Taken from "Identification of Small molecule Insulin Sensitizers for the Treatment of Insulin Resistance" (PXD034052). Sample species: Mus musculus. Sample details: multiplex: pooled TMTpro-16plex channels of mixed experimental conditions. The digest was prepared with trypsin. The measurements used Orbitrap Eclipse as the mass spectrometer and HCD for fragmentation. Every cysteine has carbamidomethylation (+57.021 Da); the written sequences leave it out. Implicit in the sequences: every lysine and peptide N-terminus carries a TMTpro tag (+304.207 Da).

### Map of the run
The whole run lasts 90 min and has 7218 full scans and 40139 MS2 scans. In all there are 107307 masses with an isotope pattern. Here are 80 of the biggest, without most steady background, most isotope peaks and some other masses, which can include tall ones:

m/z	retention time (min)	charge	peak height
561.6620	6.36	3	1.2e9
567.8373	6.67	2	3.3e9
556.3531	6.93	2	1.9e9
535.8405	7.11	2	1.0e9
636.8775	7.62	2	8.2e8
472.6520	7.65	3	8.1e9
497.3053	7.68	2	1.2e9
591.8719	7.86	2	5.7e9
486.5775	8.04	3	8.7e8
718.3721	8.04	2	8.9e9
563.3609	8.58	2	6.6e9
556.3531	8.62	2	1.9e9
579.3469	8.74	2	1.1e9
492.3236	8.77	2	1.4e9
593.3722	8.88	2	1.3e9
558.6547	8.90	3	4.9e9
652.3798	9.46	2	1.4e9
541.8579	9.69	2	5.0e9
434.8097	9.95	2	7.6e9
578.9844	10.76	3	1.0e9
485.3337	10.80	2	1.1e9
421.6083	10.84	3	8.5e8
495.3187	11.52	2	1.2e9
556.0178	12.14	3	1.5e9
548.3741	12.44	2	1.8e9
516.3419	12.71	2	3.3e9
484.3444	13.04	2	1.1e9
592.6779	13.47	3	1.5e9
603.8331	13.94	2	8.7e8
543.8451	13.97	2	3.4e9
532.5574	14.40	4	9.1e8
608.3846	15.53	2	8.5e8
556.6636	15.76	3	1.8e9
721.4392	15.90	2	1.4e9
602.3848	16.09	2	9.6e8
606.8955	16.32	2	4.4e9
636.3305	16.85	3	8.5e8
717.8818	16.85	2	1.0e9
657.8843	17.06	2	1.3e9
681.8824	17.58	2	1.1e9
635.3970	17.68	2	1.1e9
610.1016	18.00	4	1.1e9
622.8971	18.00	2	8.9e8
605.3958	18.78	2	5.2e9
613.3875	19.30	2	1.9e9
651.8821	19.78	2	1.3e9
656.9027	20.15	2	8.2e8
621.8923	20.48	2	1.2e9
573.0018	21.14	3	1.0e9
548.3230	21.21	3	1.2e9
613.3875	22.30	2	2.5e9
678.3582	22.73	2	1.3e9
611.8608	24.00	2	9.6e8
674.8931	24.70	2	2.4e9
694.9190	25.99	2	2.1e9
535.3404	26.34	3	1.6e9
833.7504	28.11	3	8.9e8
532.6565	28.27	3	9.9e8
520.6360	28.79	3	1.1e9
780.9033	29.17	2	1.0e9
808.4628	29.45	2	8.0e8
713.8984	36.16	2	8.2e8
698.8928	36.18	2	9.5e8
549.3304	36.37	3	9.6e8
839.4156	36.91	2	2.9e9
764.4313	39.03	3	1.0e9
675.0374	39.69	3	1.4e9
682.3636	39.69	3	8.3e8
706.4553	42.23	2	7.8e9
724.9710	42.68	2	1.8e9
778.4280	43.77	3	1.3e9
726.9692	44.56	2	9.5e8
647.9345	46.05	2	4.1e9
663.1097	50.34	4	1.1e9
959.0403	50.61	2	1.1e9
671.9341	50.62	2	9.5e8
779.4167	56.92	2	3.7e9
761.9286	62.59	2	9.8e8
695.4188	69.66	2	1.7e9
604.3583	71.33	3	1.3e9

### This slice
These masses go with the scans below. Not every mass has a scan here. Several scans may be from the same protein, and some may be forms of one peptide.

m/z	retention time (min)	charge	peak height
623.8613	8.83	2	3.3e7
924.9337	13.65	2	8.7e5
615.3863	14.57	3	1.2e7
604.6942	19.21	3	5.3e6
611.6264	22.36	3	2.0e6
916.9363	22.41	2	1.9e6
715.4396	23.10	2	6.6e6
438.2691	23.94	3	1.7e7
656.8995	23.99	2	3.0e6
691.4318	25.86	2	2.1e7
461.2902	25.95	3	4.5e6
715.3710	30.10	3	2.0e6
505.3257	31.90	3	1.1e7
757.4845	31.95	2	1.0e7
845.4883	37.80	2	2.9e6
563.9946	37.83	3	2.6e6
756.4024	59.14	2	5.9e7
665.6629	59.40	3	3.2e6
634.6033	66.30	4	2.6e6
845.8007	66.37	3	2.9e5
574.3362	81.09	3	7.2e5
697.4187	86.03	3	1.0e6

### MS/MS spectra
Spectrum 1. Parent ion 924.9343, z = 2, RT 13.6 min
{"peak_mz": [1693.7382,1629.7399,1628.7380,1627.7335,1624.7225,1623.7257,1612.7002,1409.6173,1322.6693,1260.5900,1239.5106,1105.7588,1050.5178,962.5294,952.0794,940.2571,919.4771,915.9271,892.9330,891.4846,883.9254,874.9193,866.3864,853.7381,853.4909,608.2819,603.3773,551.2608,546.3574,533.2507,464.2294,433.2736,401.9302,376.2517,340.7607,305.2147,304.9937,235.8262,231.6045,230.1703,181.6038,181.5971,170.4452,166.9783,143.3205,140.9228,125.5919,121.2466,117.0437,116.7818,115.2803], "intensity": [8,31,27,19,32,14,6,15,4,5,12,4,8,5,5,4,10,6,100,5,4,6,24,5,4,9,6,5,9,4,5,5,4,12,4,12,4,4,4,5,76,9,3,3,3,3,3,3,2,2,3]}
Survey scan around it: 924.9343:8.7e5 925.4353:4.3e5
Match: AGLGSGGDMTM[+15.9949]SMTGR
Confidence: medium
Also possible: AGLGSGGDM[+15.9949]TMSMTGR [very low]
Too few site-determining ions to place the modification firmly.
From: Coiled-coil domain-containing protein 9 (Ccdc9, Q8VC31)
Peak assignments, assuming the first: 892.9330 is prec-CH4SO²⁺ | 866.3864 is y8-CH4SO | 1409.6173 is y15-CH4SO | 376.2517 is b1 | 305.2147 is intact tag | 1239.5106 is y13-CH4SO | 919.4771 is b8 | 546.3574 is b3 | 1050.5178 is b9 | 603.3773 is b4 | 915.9271 is prec-H2O²⁺ | 433.2736 is b2 | 464.2294 is y4 | 551.2608 is y5 | 891.4846 is a8 | 533.2507 is y5-H2O

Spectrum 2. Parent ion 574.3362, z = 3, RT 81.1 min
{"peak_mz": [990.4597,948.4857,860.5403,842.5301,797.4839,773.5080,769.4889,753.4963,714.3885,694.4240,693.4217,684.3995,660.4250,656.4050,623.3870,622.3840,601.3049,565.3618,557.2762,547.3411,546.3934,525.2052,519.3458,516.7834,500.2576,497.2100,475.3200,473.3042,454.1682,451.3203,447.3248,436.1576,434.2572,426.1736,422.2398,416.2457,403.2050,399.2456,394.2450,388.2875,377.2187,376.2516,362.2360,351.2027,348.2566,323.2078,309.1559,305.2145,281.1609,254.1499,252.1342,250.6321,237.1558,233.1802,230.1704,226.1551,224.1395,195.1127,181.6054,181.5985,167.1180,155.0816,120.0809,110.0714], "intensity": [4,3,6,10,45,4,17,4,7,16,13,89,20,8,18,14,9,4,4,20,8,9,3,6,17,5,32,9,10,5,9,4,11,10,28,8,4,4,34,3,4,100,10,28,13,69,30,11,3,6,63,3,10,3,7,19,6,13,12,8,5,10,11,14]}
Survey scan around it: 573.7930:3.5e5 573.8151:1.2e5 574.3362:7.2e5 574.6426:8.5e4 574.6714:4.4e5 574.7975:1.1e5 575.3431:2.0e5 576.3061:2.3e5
Match: EILLSFLTPGGNR
Confidence: fairly high
From: T-complex protein 11-like protein 2 (Tcp11l2, Q8K1H7)
Peak assignments: 547.3411 is b2 | 660.4250 is b3 | 500.2576 is y5 | 305.2145 is intact tag | 434.2572 is b1 | 120.0809 is imm F | 842.5301 is b5-H2O | 601.3049 is y6 | 714.3885 is y7 | 860.5403 is b5 | 773.5080 is b4 | 403.2050 is y4 | 519.3458 is a2 | 948.4857 is y9 | 250.6321 is y5²⁺

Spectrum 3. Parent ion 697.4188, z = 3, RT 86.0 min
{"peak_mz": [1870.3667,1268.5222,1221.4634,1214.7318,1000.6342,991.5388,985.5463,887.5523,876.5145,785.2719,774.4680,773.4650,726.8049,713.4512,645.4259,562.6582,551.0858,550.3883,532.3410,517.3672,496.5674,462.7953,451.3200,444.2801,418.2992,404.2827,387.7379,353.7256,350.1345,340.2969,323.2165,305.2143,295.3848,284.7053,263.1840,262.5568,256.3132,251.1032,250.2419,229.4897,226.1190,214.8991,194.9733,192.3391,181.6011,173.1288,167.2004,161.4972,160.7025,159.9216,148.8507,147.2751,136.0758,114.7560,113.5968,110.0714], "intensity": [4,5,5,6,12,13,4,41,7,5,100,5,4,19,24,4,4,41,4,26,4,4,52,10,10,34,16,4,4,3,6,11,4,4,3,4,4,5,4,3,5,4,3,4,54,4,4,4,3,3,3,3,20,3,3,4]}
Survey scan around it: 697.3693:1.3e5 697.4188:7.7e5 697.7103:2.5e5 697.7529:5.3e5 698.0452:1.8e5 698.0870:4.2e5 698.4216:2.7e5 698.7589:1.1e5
Match: VIQELLVDYYVK
Confidence: high
From: HAUS augmin-like complex subunit 4 (Haus4, Q8BFT2)
Peak assignments: 774.4680 is b4 | 451.3200 is y1 | 887.5523 is b5 | 550.3883 is y2 | 404.2827 is b1 | 517.3672 is b2 | 645.4259 is b3 | 136.0758 is imm Y | 713.4512 is y3 | 991.5388 is y5 | 1000.6342 is b6 | 305.2143 is intact tag | 876.5145 is y4 | 1214.7318 is b8

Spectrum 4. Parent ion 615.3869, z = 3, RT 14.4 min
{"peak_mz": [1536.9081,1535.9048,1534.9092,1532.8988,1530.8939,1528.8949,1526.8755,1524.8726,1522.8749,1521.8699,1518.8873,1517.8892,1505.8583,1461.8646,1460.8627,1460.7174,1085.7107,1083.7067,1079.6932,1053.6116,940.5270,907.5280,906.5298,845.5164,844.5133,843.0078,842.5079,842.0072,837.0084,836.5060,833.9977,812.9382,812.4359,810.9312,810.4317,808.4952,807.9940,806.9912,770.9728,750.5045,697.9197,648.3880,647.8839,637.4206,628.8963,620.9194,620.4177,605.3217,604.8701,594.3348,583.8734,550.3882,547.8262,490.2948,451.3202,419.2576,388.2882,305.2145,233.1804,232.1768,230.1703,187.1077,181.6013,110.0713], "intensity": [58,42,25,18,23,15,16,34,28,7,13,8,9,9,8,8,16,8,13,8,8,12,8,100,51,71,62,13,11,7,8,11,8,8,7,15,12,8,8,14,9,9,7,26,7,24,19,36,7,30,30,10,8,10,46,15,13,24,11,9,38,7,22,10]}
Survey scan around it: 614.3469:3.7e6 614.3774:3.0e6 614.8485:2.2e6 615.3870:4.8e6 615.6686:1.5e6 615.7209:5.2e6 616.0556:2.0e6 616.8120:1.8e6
Match: NADGKLSVK
Confidence: high
From: Costars family protein ABRACL (Abracl, Q4KML4)
Peak assignments: 451.3202 is y1 | 605.3217 is b3 | 637.4206 is y3 | 305.2145 is intact tag | 620.9194 is y6²⁺ isotope | 620.4177 is y6²⁺ | 419.2576 is b1 | 750.5045 is y4 | 550.3882 is y2 | 490.2948 is b2 | 648.3880 is b7²⁺ isotope | 547.8262 is b5²⁺ | 647.8839 is b7²⁺

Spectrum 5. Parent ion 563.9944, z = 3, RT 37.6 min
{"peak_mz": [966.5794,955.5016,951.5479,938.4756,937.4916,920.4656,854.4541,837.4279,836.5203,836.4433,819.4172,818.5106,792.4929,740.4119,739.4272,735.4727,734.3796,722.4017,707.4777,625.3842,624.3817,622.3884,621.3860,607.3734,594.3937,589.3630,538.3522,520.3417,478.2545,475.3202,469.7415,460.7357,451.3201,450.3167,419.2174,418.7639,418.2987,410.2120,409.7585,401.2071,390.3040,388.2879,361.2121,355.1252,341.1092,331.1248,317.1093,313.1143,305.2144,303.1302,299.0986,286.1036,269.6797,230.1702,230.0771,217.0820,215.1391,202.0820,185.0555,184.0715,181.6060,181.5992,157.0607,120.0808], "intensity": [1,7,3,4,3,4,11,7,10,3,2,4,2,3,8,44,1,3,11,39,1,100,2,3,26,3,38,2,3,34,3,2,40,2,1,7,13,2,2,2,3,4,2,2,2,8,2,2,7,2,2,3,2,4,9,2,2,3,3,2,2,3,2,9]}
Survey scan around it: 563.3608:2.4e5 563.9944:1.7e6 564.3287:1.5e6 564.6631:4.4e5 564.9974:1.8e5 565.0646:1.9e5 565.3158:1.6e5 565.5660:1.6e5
Match: LGFITN[+0.9840]NSSK
Confidence: medium
Also possible: LGFITNN[+0.9840]SSK [very low]
Too few site-determining ions to place the modification firmly.
From: Glycerol-3-phosphate phosphatase (Pgp, Q8CHP8)
Peak assignments, assuming the first: 622.3884 is b3 | 735.4727 is b4 | 451.3201 is y1 | 625.3842 is y3 | 538.3522 is y2 | 475.3202 is b2 | 594.3937 is a3 | 418.2987 is b1 | 707.4777 is a4 | 854.4541 is y5 | 836.5203 is b5 | 120.0808 is imm F | 230.0771 is internal-N[+0.9840]N | 331.1248 is internal-TN[+0.9840]N | 739.4272 is y4 | 837.4279 is y5-NH3 | 955.5016 is y6 | 305.2144 is intact tag | 818.5106 is b5-H2O | 938.4756 is y6-NH3 | 722.4017 is y4-NH3 | 202.0820 is internal-NS | 951.5479 is b6 | 607.3734 is y3-H2O | 836.4433 is y5-H2O | 390.3040 is a1 | 478.2545 is y6²⁺ | 937.4916 is y6-H2O | 469.7415 is y6-NH3²⁺ | 217.0820 is internal-TN[+0.9840] | 313.1143 is internal-TN[+0.9840]N-H2O | 520.3417 is y2-H2O | 317.1093 is internal-N[+0.9840]NS | 299.0986 is internal-N[+0.9840]NS-H2O | 215.1391 is internal-IT | 184.0715 is internal-NS-H2O | 269.6797 is y2²⁺ | 361.2121 is y4-H2O²⁺ | 419.2174 is y5-NH3²⁺

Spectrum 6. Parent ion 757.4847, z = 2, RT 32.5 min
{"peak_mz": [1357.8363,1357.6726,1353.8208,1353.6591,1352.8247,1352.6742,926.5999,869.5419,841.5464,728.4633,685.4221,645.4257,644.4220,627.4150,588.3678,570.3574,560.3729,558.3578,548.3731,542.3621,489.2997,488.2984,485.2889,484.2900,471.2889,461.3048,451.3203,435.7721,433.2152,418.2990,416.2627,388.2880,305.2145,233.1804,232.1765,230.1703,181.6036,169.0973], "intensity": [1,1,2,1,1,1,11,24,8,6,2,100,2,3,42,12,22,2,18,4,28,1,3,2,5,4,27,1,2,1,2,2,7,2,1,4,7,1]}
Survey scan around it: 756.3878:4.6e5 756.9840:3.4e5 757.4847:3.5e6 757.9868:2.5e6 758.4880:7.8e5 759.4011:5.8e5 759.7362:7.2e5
Match: PSVPAIPPK
Confidence: high
From: SH3 domain-containing kinase-binding protein 1 (Sh3kbp1, Q8R550)
Peak assignments: 645.4257 is y3 | 588.3678 is b3 | 489.2997 is b2 | 451.3203 is y1 | 869.5419 is b6 | 560.3729 is a3 | 548.3731 is y2 | 570.3574 is b3-H2O | 926.5999 is y6 | 841.5464 is a6 | 305.2145 is intact tag | 471.2889 is b2-H2O | 461.3048 is a2 | 627.4150 is y3-H2O | 685.4221 is b4 | 169.0973 is internal-PA

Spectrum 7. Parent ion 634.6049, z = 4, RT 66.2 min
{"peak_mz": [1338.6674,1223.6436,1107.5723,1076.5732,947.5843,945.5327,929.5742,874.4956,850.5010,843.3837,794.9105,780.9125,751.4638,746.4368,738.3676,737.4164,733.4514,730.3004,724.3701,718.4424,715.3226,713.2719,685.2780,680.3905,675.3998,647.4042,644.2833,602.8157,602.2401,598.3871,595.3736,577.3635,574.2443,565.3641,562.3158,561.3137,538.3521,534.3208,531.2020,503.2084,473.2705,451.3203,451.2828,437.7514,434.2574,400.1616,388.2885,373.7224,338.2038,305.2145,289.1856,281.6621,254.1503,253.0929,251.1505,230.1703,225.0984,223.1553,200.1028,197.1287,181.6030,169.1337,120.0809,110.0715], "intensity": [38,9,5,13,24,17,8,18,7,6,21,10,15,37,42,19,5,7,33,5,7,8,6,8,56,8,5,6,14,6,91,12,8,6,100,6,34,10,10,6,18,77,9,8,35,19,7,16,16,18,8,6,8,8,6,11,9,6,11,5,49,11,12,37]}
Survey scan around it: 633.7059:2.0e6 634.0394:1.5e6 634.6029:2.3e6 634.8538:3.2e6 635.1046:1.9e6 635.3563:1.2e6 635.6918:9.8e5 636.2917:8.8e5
Match: EQLAQAMFDHIPVGVGSK
Confidence: high
From: RNA-splicing ligase RtcB homolog (Rtcb, Q99LF4)
Peak assignments: 562.3158 is b2 | 595.3736 is y3 | 451.3203 is y1 | 675.3998 is b3 | 738.3676 is b10²⁺ | 1338.6674 is b9 | 746.4368 is b4 | 110.0715 is imm H | 434.2574 is b1 | 538.3521 is y2 | 947.5843 is y7 | 794.9105 is b11²⁺ | 400.1616 is internal-FDH | 874.4956 is b5 | 305.2145 is intact tag | 945.5327 is b6 | 751.4638 is y5 | 1076.5732 is b7 | 577.3635 is y3-H2O | 120.0809 is imm F | 200.1028 is internal-AQ | 169.1337 is internal-PV-CO | 534.3208 is a2 | 531.2020 is internal-MFDH | 1223.6436 is b8 | 225.0984 is internal-DH-CO | 254.1503 is internal-PVG | 929.5742 is y7-H2O | 289.1856 is y3-H2O²⁺ | 647.4042 is a3 | 253.0929 is internal-DH | 223.1553 is internal-HI-CO | 251.1505 is internal-HI | 197.1287 is internal-PV | 718.4424 is a4 | 733.4514 is y5-H2O

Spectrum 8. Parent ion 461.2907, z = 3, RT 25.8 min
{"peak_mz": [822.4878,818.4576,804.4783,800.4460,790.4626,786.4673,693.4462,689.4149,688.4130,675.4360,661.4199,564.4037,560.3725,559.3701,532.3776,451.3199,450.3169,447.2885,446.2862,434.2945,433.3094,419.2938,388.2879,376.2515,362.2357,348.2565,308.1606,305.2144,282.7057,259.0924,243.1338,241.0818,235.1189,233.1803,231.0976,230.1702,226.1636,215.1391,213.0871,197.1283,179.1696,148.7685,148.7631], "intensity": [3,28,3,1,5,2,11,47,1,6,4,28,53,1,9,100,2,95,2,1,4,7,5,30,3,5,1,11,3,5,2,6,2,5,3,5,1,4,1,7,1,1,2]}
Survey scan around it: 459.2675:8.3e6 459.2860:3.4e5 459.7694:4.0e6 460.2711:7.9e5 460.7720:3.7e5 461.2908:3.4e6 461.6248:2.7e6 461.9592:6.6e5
Match: AAIEELK
Confidence: fairly high
From: SH3 domain-containing kinase-binding protein 1 (Sh3kbp1, Q8R550) (or a close relative)
Peak assignments: 451.3199 is y1 | 447.2885 is b2 | 560.3725 is b3 | 689.4149 is b4 | 376.2515 is b1 | 818.4576 is b5 | 564.4037 is y2 | 693.4462 is y3 | 305.2144 is intact tag | 532.3776 is a3 | 419.2938 is a2 | 241.0818 is internal-EE-H2O | 675.4360 is y3-H2O | 790.4626 is a5 | 259.0924 is internal-EE | 348.2565 is a1 | 661.4199 is a4 | 215.1391 is internal-IE-CO | 433.3094 is y1-H2O | 822.4878 is y4 | 231.0976 is internal-EE-CO | 282.7057 is y2²⁺ | 804.4783 is y4-H2O | 243.1338 is internal-IE | 434.2945 is y1-NH3 | 226.1636 is y1²⁺ | 800.4460 is b5-H2O

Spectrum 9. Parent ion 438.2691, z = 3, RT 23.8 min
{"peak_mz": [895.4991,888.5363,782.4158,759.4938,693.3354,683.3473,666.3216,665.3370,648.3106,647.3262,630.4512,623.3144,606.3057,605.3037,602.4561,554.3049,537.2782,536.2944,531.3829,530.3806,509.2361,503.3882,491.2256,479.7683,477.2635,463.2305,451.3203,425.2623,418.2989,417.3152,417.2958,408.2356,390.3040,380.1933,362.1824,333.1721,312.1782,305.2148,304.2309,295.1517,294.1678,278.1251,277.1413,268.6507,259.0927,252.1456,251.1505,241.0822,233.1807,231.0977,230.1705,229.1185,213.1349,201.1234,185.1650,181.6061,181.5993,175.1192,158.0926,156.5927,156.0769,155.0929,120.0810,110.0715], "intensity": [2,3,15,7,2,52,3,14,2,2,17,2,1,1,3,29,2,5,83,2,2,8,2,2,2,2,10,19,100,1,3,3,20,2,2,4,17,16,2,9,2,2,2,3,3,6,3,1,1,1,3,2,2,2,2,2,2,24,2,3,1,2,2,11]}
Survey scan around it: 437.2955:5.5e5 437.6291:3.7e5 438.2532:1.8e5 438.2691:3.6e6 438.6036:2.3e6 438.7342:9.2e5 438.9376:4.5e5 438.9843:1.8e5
Match: LLVEEIHR
Confidence: high
From: Costars family protein ABRACL (Abracl, Q4KML4)
Peak assignments: 418.2989 is b1 | 531.3829 is b2 | 683.3473 is y5 | 554.3049 is y4 | 175.1192 is y1 | 390.3040 is a1 | 425.2623 is y3 | 630.4512 is b3 | 312.1782 is y2 | 305.2148 is intact tag | 782.4158 is y6 | 665.3370 is y5-H2O | 110.0715 is imm H | 295.1517 is y2-NH3 | 503.3882 is a2 | 759.4938 is b4 | 536.2944 is y4-H2O | 333.1721 is y5-H2O²⁺ | 156.5927 is y2²⁺ | 888.5363 is b5 | 666.3216 is y5-NH3 | 268.6507 is y4-H2O²⁺ | 251.1505 is internal-IH | 408.2356 is y3-NH3 | 602.4561 is a3 | 259.0927 is internal-EE | 895.4991 is y7 | 158.0926 is y1-NH3 | 380.1933 is internal-EIH | 537.2782 is y4-NH3 | 201.1234 is internal-VE-CO | 229.1185 is internal-VE | 213.1349 is y3²⁺ | 294.1678 is y2-H2O | 362.1824 is internal-EIH-H2O | 509.2361 is internal-EEIH | 241.0822 is internal-EE-H2O | 231.0977 is internal-EE-CO

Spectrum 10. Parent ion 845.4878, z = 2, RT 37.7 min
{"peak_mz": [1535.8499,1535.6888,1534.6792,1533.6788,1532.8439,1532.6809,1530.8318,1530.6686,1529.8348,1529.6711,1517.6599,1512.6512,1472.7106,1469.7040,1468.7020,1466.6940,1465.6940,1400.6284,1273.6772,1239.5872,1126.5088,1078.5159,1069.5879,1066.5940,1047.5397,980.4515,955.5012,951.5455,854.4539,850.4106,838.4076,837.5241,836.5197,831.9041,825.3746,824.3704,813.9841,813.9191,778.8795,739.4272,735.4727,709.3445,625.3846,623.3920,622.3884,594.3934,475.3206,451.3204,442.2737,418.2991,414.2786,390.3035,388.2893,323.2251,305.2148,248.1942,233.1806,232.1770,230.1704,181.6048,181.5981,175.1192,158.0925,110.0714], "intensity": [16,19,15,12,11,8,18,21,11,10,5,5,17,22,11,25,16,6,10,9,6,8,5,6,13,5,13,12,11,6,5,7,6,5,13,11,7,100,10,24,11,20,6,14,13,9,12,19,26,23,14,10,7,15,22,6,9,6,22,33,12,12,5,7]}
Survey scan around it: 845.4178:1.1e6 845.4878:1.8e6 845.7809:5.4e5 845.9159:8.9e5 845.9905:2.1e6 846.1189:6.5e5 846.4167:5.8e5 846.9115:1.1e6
Match: LGFITN[+0.9840]NSSK
Confidence: high
From: Glycerol-3-phosphate phosphatase (Pgp, Q8CHP8)
Peak assignments: 739.4272 is y4 | 418.2991 is b1 | 305.2148 is intact tag | 451.3204 is y1 | 955.5012 is y6 | 622.3884 is b3 | 951.5455 is b6 | 475.3206 is b2 | 735.4727 is b4 | 854.4539 is y5 | 390.3035 is a1 | 594.3934 is a3 | 836.5197 is b5 | 625.3846 is y3

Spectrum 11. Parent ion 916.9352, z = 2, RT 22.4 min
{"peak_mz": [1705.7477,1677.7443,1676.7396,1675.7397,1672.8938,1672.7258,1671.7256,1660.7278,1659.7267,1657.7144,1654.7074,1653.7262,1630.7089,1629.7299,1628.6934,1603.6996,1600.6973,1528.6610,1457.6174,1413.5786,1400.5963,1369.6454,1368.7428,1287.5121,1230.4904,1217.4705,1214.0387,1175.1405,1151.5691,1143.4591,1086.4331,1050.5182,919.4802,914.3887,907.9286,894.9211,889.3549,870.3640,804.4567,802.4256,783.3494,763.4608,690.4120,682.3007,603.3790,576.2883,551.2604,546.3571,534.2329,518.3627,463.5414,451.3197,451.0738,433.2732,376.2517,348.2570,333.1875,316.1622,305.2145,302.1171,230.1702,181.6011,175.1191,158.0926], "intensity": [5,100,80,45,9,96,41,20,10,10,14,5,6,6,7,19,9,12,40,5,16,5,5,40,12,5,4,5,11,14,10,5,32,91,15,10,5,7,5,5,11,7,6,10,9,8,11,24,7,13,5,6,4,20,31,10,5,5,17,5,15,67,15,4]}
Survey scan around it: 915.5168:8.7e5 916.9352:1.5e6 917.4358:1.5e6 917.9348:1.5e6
Match: AGLGSGGDMTMSMTGR
Confidence: high
From: Coiled-coil domain-containing protein 9 (Ccdc9, Q8VC31)
Peak assignments: 914.3887 is y8 | 1457.6174 is y15 | 1287.5121 is y13 | 919.4802 is b8 | 376.2517 is b1 | 546.3571 is b3 | 433.2732 is b2 | 305.2145 is intact tag | 1400.5963 is y14 | 907.9286 is prec-H2O²⁺ | 175.1191 is y1 | 1143.4591 is y11 | 518.3627 is a3 | 1230.4904 is y12 | 551.2604 is y5 | 1151.5691 is b10 | 783.3494 is y7 | 682.3007 is y6 | 348.2570 is a1 | 1086.4331 is y10 | 603.3790 is b4 | 534.2329 is y5-NH3 | 690.4120 is b5 | 316.1622 is y3-NH3 | 1369.6454 is b12 | 804.4567 is b7 | 333.1875 is y3 | 1050.5182 is b9 | 158.0926 is y1-NH3

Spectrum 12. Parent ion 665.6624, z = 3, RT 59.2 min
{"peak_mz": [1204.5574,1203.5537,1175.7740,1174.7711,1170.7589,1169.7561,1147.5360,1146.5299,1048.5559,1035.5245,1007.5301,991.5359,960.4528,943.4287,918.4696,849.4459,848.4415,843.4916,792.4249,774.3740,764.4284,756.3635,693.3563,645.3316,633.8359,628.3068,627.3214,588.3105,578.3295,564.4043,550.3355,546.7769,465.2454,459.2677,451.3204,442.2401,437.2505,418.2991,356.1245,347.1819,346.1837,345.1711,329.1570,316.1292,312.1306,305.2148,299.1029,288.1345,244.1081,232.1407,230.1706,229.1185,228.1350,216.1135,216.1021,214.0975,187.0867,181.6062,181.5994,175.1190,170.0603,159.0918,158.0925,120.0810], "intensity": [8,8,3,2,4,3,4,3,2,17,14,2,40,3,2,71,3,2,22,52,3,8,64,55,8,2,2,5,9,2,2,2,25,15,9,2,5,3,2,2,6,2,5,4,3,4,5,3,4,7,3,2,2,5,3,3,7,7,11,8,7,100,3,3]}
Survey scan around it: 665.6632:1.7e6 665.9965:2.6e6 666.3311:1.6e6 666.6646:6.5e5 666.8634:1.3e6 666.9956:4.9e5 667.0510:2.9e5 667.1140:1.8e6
Match: CIDVGWWEGELNGR
Confidence: high
From: SH3 domain-containing kinase-binding protein 1 (Sh3kbp1, Q8R550)
Peak assignments: 159.0918 is imm W | 849.4459 is b5 | 693.3563 is b3 | 645.3316 is y6 | 774.3740 is y7 | 960.4528 is y8 | 465.2454 is b1 | 792.4249 is b4 | 1035.5245 is b6 | 459.2677 is y4 | 1007.5301 is a6 | 578.3295 is b2 | 1204.5574 is y10 isotope | 756.3635 is y7-H2O | 1203.5537 is y10 | 175.1190 is y1 | 232.1407 is y2 | 346.1837 is y3 | 329.1570 is y3-NH3 | 588.3105 is y5 | 216.1135 is internal-GW-CO | 437.2505 is a1 | 244.1081 is internal-GW | 316.1292 is internal-WE | 1147.5360 is y9 isotope | 305.2148 is intact tag | 1146.5299 is y9 | 764.4284 is a4 | 943.4287 is y8-NH3 | 158.0925 is y1-NH3 | 288.1345 is internal-WE-CO | 550.3355 is a2 | 628.3068 is y6-NH3 | 229.1185 is internal-ID | 228.1350 is internal-LN | 627.3214 is y6-H2O | 442.2401 is y4-NH3

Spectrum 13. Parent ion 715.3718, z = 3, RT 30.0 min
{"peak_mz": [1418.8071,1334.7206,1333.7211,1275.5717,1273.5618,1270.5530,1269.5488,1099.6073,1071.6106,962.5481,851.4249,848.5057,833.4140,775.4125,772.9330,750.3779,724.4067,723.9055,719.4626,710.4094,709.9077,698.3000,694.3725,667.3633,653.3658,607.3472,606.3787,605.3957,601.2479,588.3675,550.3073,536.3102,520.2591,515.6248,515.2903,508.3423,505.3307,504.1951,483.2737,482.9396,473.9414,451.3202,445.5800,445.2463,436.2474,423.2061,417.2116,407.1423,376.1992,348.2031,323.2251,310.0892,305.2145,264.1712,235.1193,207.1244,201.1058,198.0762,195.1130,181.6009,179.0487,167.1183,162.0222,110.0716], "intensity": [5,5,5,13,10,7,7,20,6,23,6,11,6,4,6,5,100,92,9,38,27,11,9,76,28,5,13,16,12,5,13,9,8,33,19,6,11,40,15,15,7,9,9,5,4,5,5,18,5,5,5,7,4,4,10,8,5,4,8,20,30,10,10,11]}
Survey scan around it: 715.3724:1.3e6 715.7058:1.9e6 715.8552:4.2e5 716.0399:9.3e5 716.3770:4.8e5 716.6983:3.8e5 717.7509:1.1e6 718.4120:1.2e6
Match: TVTIENHPHLPPPPMC
Confidence: high
From: Ubiquitin-like-conjugating enzyme ATG3 (Atg3, Q9CPX6)
Peak assignments: 724.4067 is b10²⁺ isotope | 723.9055 is b10²⁺ | 667.3633 is b9²⁺ | 504.1951 is y4 | 179.0487 is y1 | 962.5481 is b6 | 1099.6073 is b7 | 407.1423 is y3 | 606.3787 is b3 | 550.3073 is b7²⁺ | 601.2479 is y5 | 110.0716 is imm H | 698.3000 is y6 | 848.5057 is b5 | 505.3307 is b2 | 235.1193 is internal-HP | 167.1183 is internal-PP-CO | 719.4626 is b4 | 207.1244 is internal-HP-CO | 520.2591 is internal-PPPPM | 195.1130 is internal-PP | 310.0892 is y2 | 1071.6106 is a7 | 348.2031 is internal-PHL | 1334.7206 is b9 isotope | 588.3675 is b3-H2O | 423.2061 is internal-PPPM | 1333.7211 is b9 | 305.2145 is intact tag

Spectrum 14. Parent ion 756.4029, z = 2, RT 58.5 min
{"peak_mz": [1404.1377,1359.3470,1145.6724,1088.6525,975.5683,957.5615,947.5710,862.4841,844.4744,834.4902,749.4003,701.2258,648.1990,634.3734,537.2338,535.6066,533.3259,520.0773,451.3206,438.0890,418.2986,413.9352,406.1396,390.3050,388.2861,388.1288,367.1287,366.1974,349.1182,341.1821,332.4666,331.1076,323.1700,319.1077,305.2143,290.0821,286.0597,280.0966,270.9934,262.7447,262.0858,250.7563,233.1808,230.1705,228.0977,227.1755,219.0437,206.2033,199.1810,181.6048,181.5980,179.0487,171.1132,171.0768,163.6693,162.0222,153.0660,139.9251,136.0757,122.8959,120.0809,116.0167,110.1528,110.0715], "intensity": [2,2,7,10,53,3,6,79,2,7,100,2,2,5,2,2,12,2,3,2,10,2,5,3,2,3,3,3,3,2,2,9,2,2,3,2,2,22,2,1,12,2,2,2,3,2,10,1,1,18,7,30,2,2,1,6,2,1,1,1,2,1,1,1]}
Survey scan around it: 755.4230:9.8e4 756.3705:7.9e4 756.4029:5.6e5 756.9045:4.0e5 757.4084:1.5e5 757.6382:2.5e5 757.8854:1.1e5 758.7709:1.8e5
Match: LDTDILLGSTC
Confidence: high
From: Glycerol-3-phosphate phosphatase (Pgp, Q8CHP8)
Peak assignments: 749.4003 is b4 | 862.4841 is b5 | 975.5683 is b6 | 179.0487 is y1 | 280.0966 is y2 | 262.0858 is y2-H2O | 533.3259 is b2 | 418.2986 is b1 | 1088.6525 is b7 | 834.4902 is a5 | 1145.6724 is b8 | 947.5710 is a6 | 634.3734 is b3 | 406.1396 is y4-H2O | 305.2143 is intact tag | 349.1182 is y3-H2O | 367.1287 is y3 | 957.5615 is b6-H2O | 390.3050 is a1 | 537.2338 is y5 | 171.1132 is internal-LG | 844.4744 is b5-H2O | 227.1755 is internal-IL | 199.1810 is internal-IL-CO

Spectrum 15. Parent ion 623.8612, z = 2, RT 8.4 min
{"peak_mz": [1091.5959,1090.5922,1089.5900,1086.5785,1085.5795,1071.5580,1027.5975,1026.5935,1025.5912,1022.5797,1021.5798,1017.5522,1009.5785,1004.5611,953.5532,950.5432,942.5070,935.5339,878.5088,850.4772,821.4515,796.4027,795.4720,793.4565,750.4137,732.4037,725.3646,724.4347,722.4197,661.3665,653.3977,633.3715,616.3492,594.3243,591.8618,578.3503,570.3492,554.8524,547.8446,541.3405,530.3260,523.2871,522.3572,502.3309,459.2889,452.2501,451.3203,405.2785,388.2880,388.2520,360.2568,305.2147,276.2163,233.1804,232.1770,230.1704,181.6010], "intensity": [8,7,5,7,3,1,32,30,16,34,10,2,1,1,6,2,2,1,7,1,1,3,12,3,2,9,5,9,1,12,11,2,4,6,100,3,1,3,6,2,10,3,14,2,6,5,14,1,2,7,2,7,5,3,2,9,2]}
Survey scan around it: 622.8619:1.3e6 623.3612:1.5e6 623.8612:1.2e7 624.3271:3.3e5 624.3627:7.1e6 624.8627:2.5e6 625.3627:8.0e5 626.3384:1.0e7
Match: none found

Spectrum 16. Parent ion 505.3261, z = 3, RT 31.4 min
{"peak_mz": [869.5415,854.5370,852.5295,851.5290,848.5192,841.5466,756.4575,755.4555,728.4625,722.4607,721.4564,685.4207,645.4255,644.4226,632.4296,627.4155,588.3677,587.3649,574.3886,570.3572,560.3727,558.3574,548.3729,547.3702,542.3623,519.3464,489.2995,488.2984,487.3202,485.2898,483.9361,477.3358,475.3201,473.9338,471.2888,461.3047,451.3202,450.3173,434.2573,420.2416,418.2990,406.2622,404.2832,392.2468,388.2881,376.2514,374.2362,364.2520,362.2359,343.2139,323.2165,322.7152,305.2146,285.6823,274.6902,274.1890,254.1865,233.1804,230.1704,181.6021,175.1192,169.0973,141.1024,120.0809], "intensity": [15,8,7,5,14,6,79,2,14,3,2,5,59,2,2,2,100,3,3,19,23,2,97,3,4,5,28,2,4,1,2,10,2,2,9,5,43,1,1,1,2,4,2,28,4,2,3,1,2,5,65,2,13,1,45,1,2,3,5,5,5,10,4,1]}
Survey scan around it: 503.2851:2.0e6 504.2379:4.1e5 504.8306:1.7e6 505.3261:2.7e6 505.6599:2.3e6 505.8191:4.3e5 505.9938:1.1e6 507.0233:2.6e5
The same neutral mass as scan 6, in a different charge state. Shared peaks include that scan's b2, b3, b4, b6, y1, y2 and y3.
Match: PSVPAIPPK
Confidence: fairly high
Also possible: SPVPAIPPK [very low]
Two adjacent residues could be the other way round.
From: SH3 domain-containing kinase-binding protein 1 (Sh3kbp1, Q8R550)
Peak assignments, assuming the first: 588.3677 is b3 | 548.3729 is y2 | 756.4575 is b5 | 323.2165 is y3²⁺ | 645.4255 is y3 | 274.6902 is y2²⁺ | 451.3202 is y1 | 489.2995 is b2 | 560.3727 is a3 | 570.3572 is b3-H2O | 869.5415 is b6 | 728.4625 is a5 | 305.2146 is intact tag | 169.0973 is internal-PA | 471.2888 is b2-H2O | 841.5466 is a6 | 685.4207 is b4 | 461.3047 is a2 | 851.5290 is b6-H2O | 141.1024 is internal-PA-CO | 627.4155 is y3-H2O

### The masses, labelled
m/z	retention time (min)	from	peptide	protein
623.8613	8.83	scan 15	unknown	-
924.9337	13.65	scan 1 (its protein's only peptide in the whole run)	AGLGSGGDMTM[+15.9949]SMTGR (site uncertain)	Ccdc9 (rests on one peptide)
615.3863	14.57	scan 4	NADGKLSVK	Abracl
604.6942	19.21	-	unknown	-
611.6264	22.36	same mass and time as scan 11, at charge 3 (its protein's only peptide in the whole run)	AGLGSGGDMTMSMTGR	Ccdc9 (rests on one peptide)
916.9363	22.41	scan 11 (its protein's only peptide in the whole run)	AGLGSGGDMTMSMTGR	Ccdc9 (rests on one peptide)
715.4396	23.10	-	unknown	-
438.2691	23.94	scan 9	LLVEEIHR	Abracl
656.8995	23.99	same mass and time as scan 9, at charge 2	LLVEEIHR	Abracl
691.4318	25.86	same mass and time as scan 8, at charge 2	AAIEELK	Sh3kbp1 (or a close relative)
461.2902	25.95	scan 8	AAIEELK	Sh3kbp1 (or a close relative)
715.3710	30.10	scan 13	TVTIENHPHLPPPPMC	Atg3
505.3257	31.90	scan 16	PSVPAIPPK	Sh3kbp1
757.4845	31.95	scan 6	PSVPAIPPK	Sh3kbp1
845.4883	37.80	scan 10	LGFITN[+0.9840]NSSK	Pgp
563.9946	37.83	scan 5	LGFITN[+0.9840]NSSK (site uncertain)	Pgp
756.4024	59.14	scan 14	LDTDILLGSTC	Pgp
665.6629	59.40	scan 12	CIDVGWWEGELNGR	Sh3kbp1
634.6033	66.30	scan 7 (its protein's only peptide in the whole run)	EQLAQAMFDHIPVGVGSK	Rtcb (rests on one peptide)
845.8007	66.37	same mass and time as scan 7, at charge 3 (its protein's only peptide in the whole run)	EQLAQAMFDHIPVGVGSK	Rtcb (rests on one peptide)
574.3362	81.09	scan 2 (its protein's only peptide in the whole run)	EILLSFLTPGGNR	Tcp11l2 (rests on one peptide)
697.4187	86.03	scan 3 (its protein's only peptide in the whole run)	VIQELLVDYYVK	Haus4 (rests on one peptide)

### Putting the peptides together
- Scans 4 and 9: 2 peptides of Costars family protein ABRACL (Abracl, Q4KML4). These scans cover residues 9-16 and 21-29 of its 81 residues.
- Scans 5, 10 and 14: 2 peptides of Glycerol-3-phosphate phosphatase (Pgp, Q8CHP8). These scans cover residues 63-72 and 262-272 of its 321 residues.
- Scans 6, 8, 12 and 16: 3 peptides of SH3 domain-containing kinase-binding protein 1 (Sh3kbp1, Q8R550). These scans cover residues 345-358, 437-445 and 651-657 of its 709 residues. 1 of the peptides could also come from a close relative.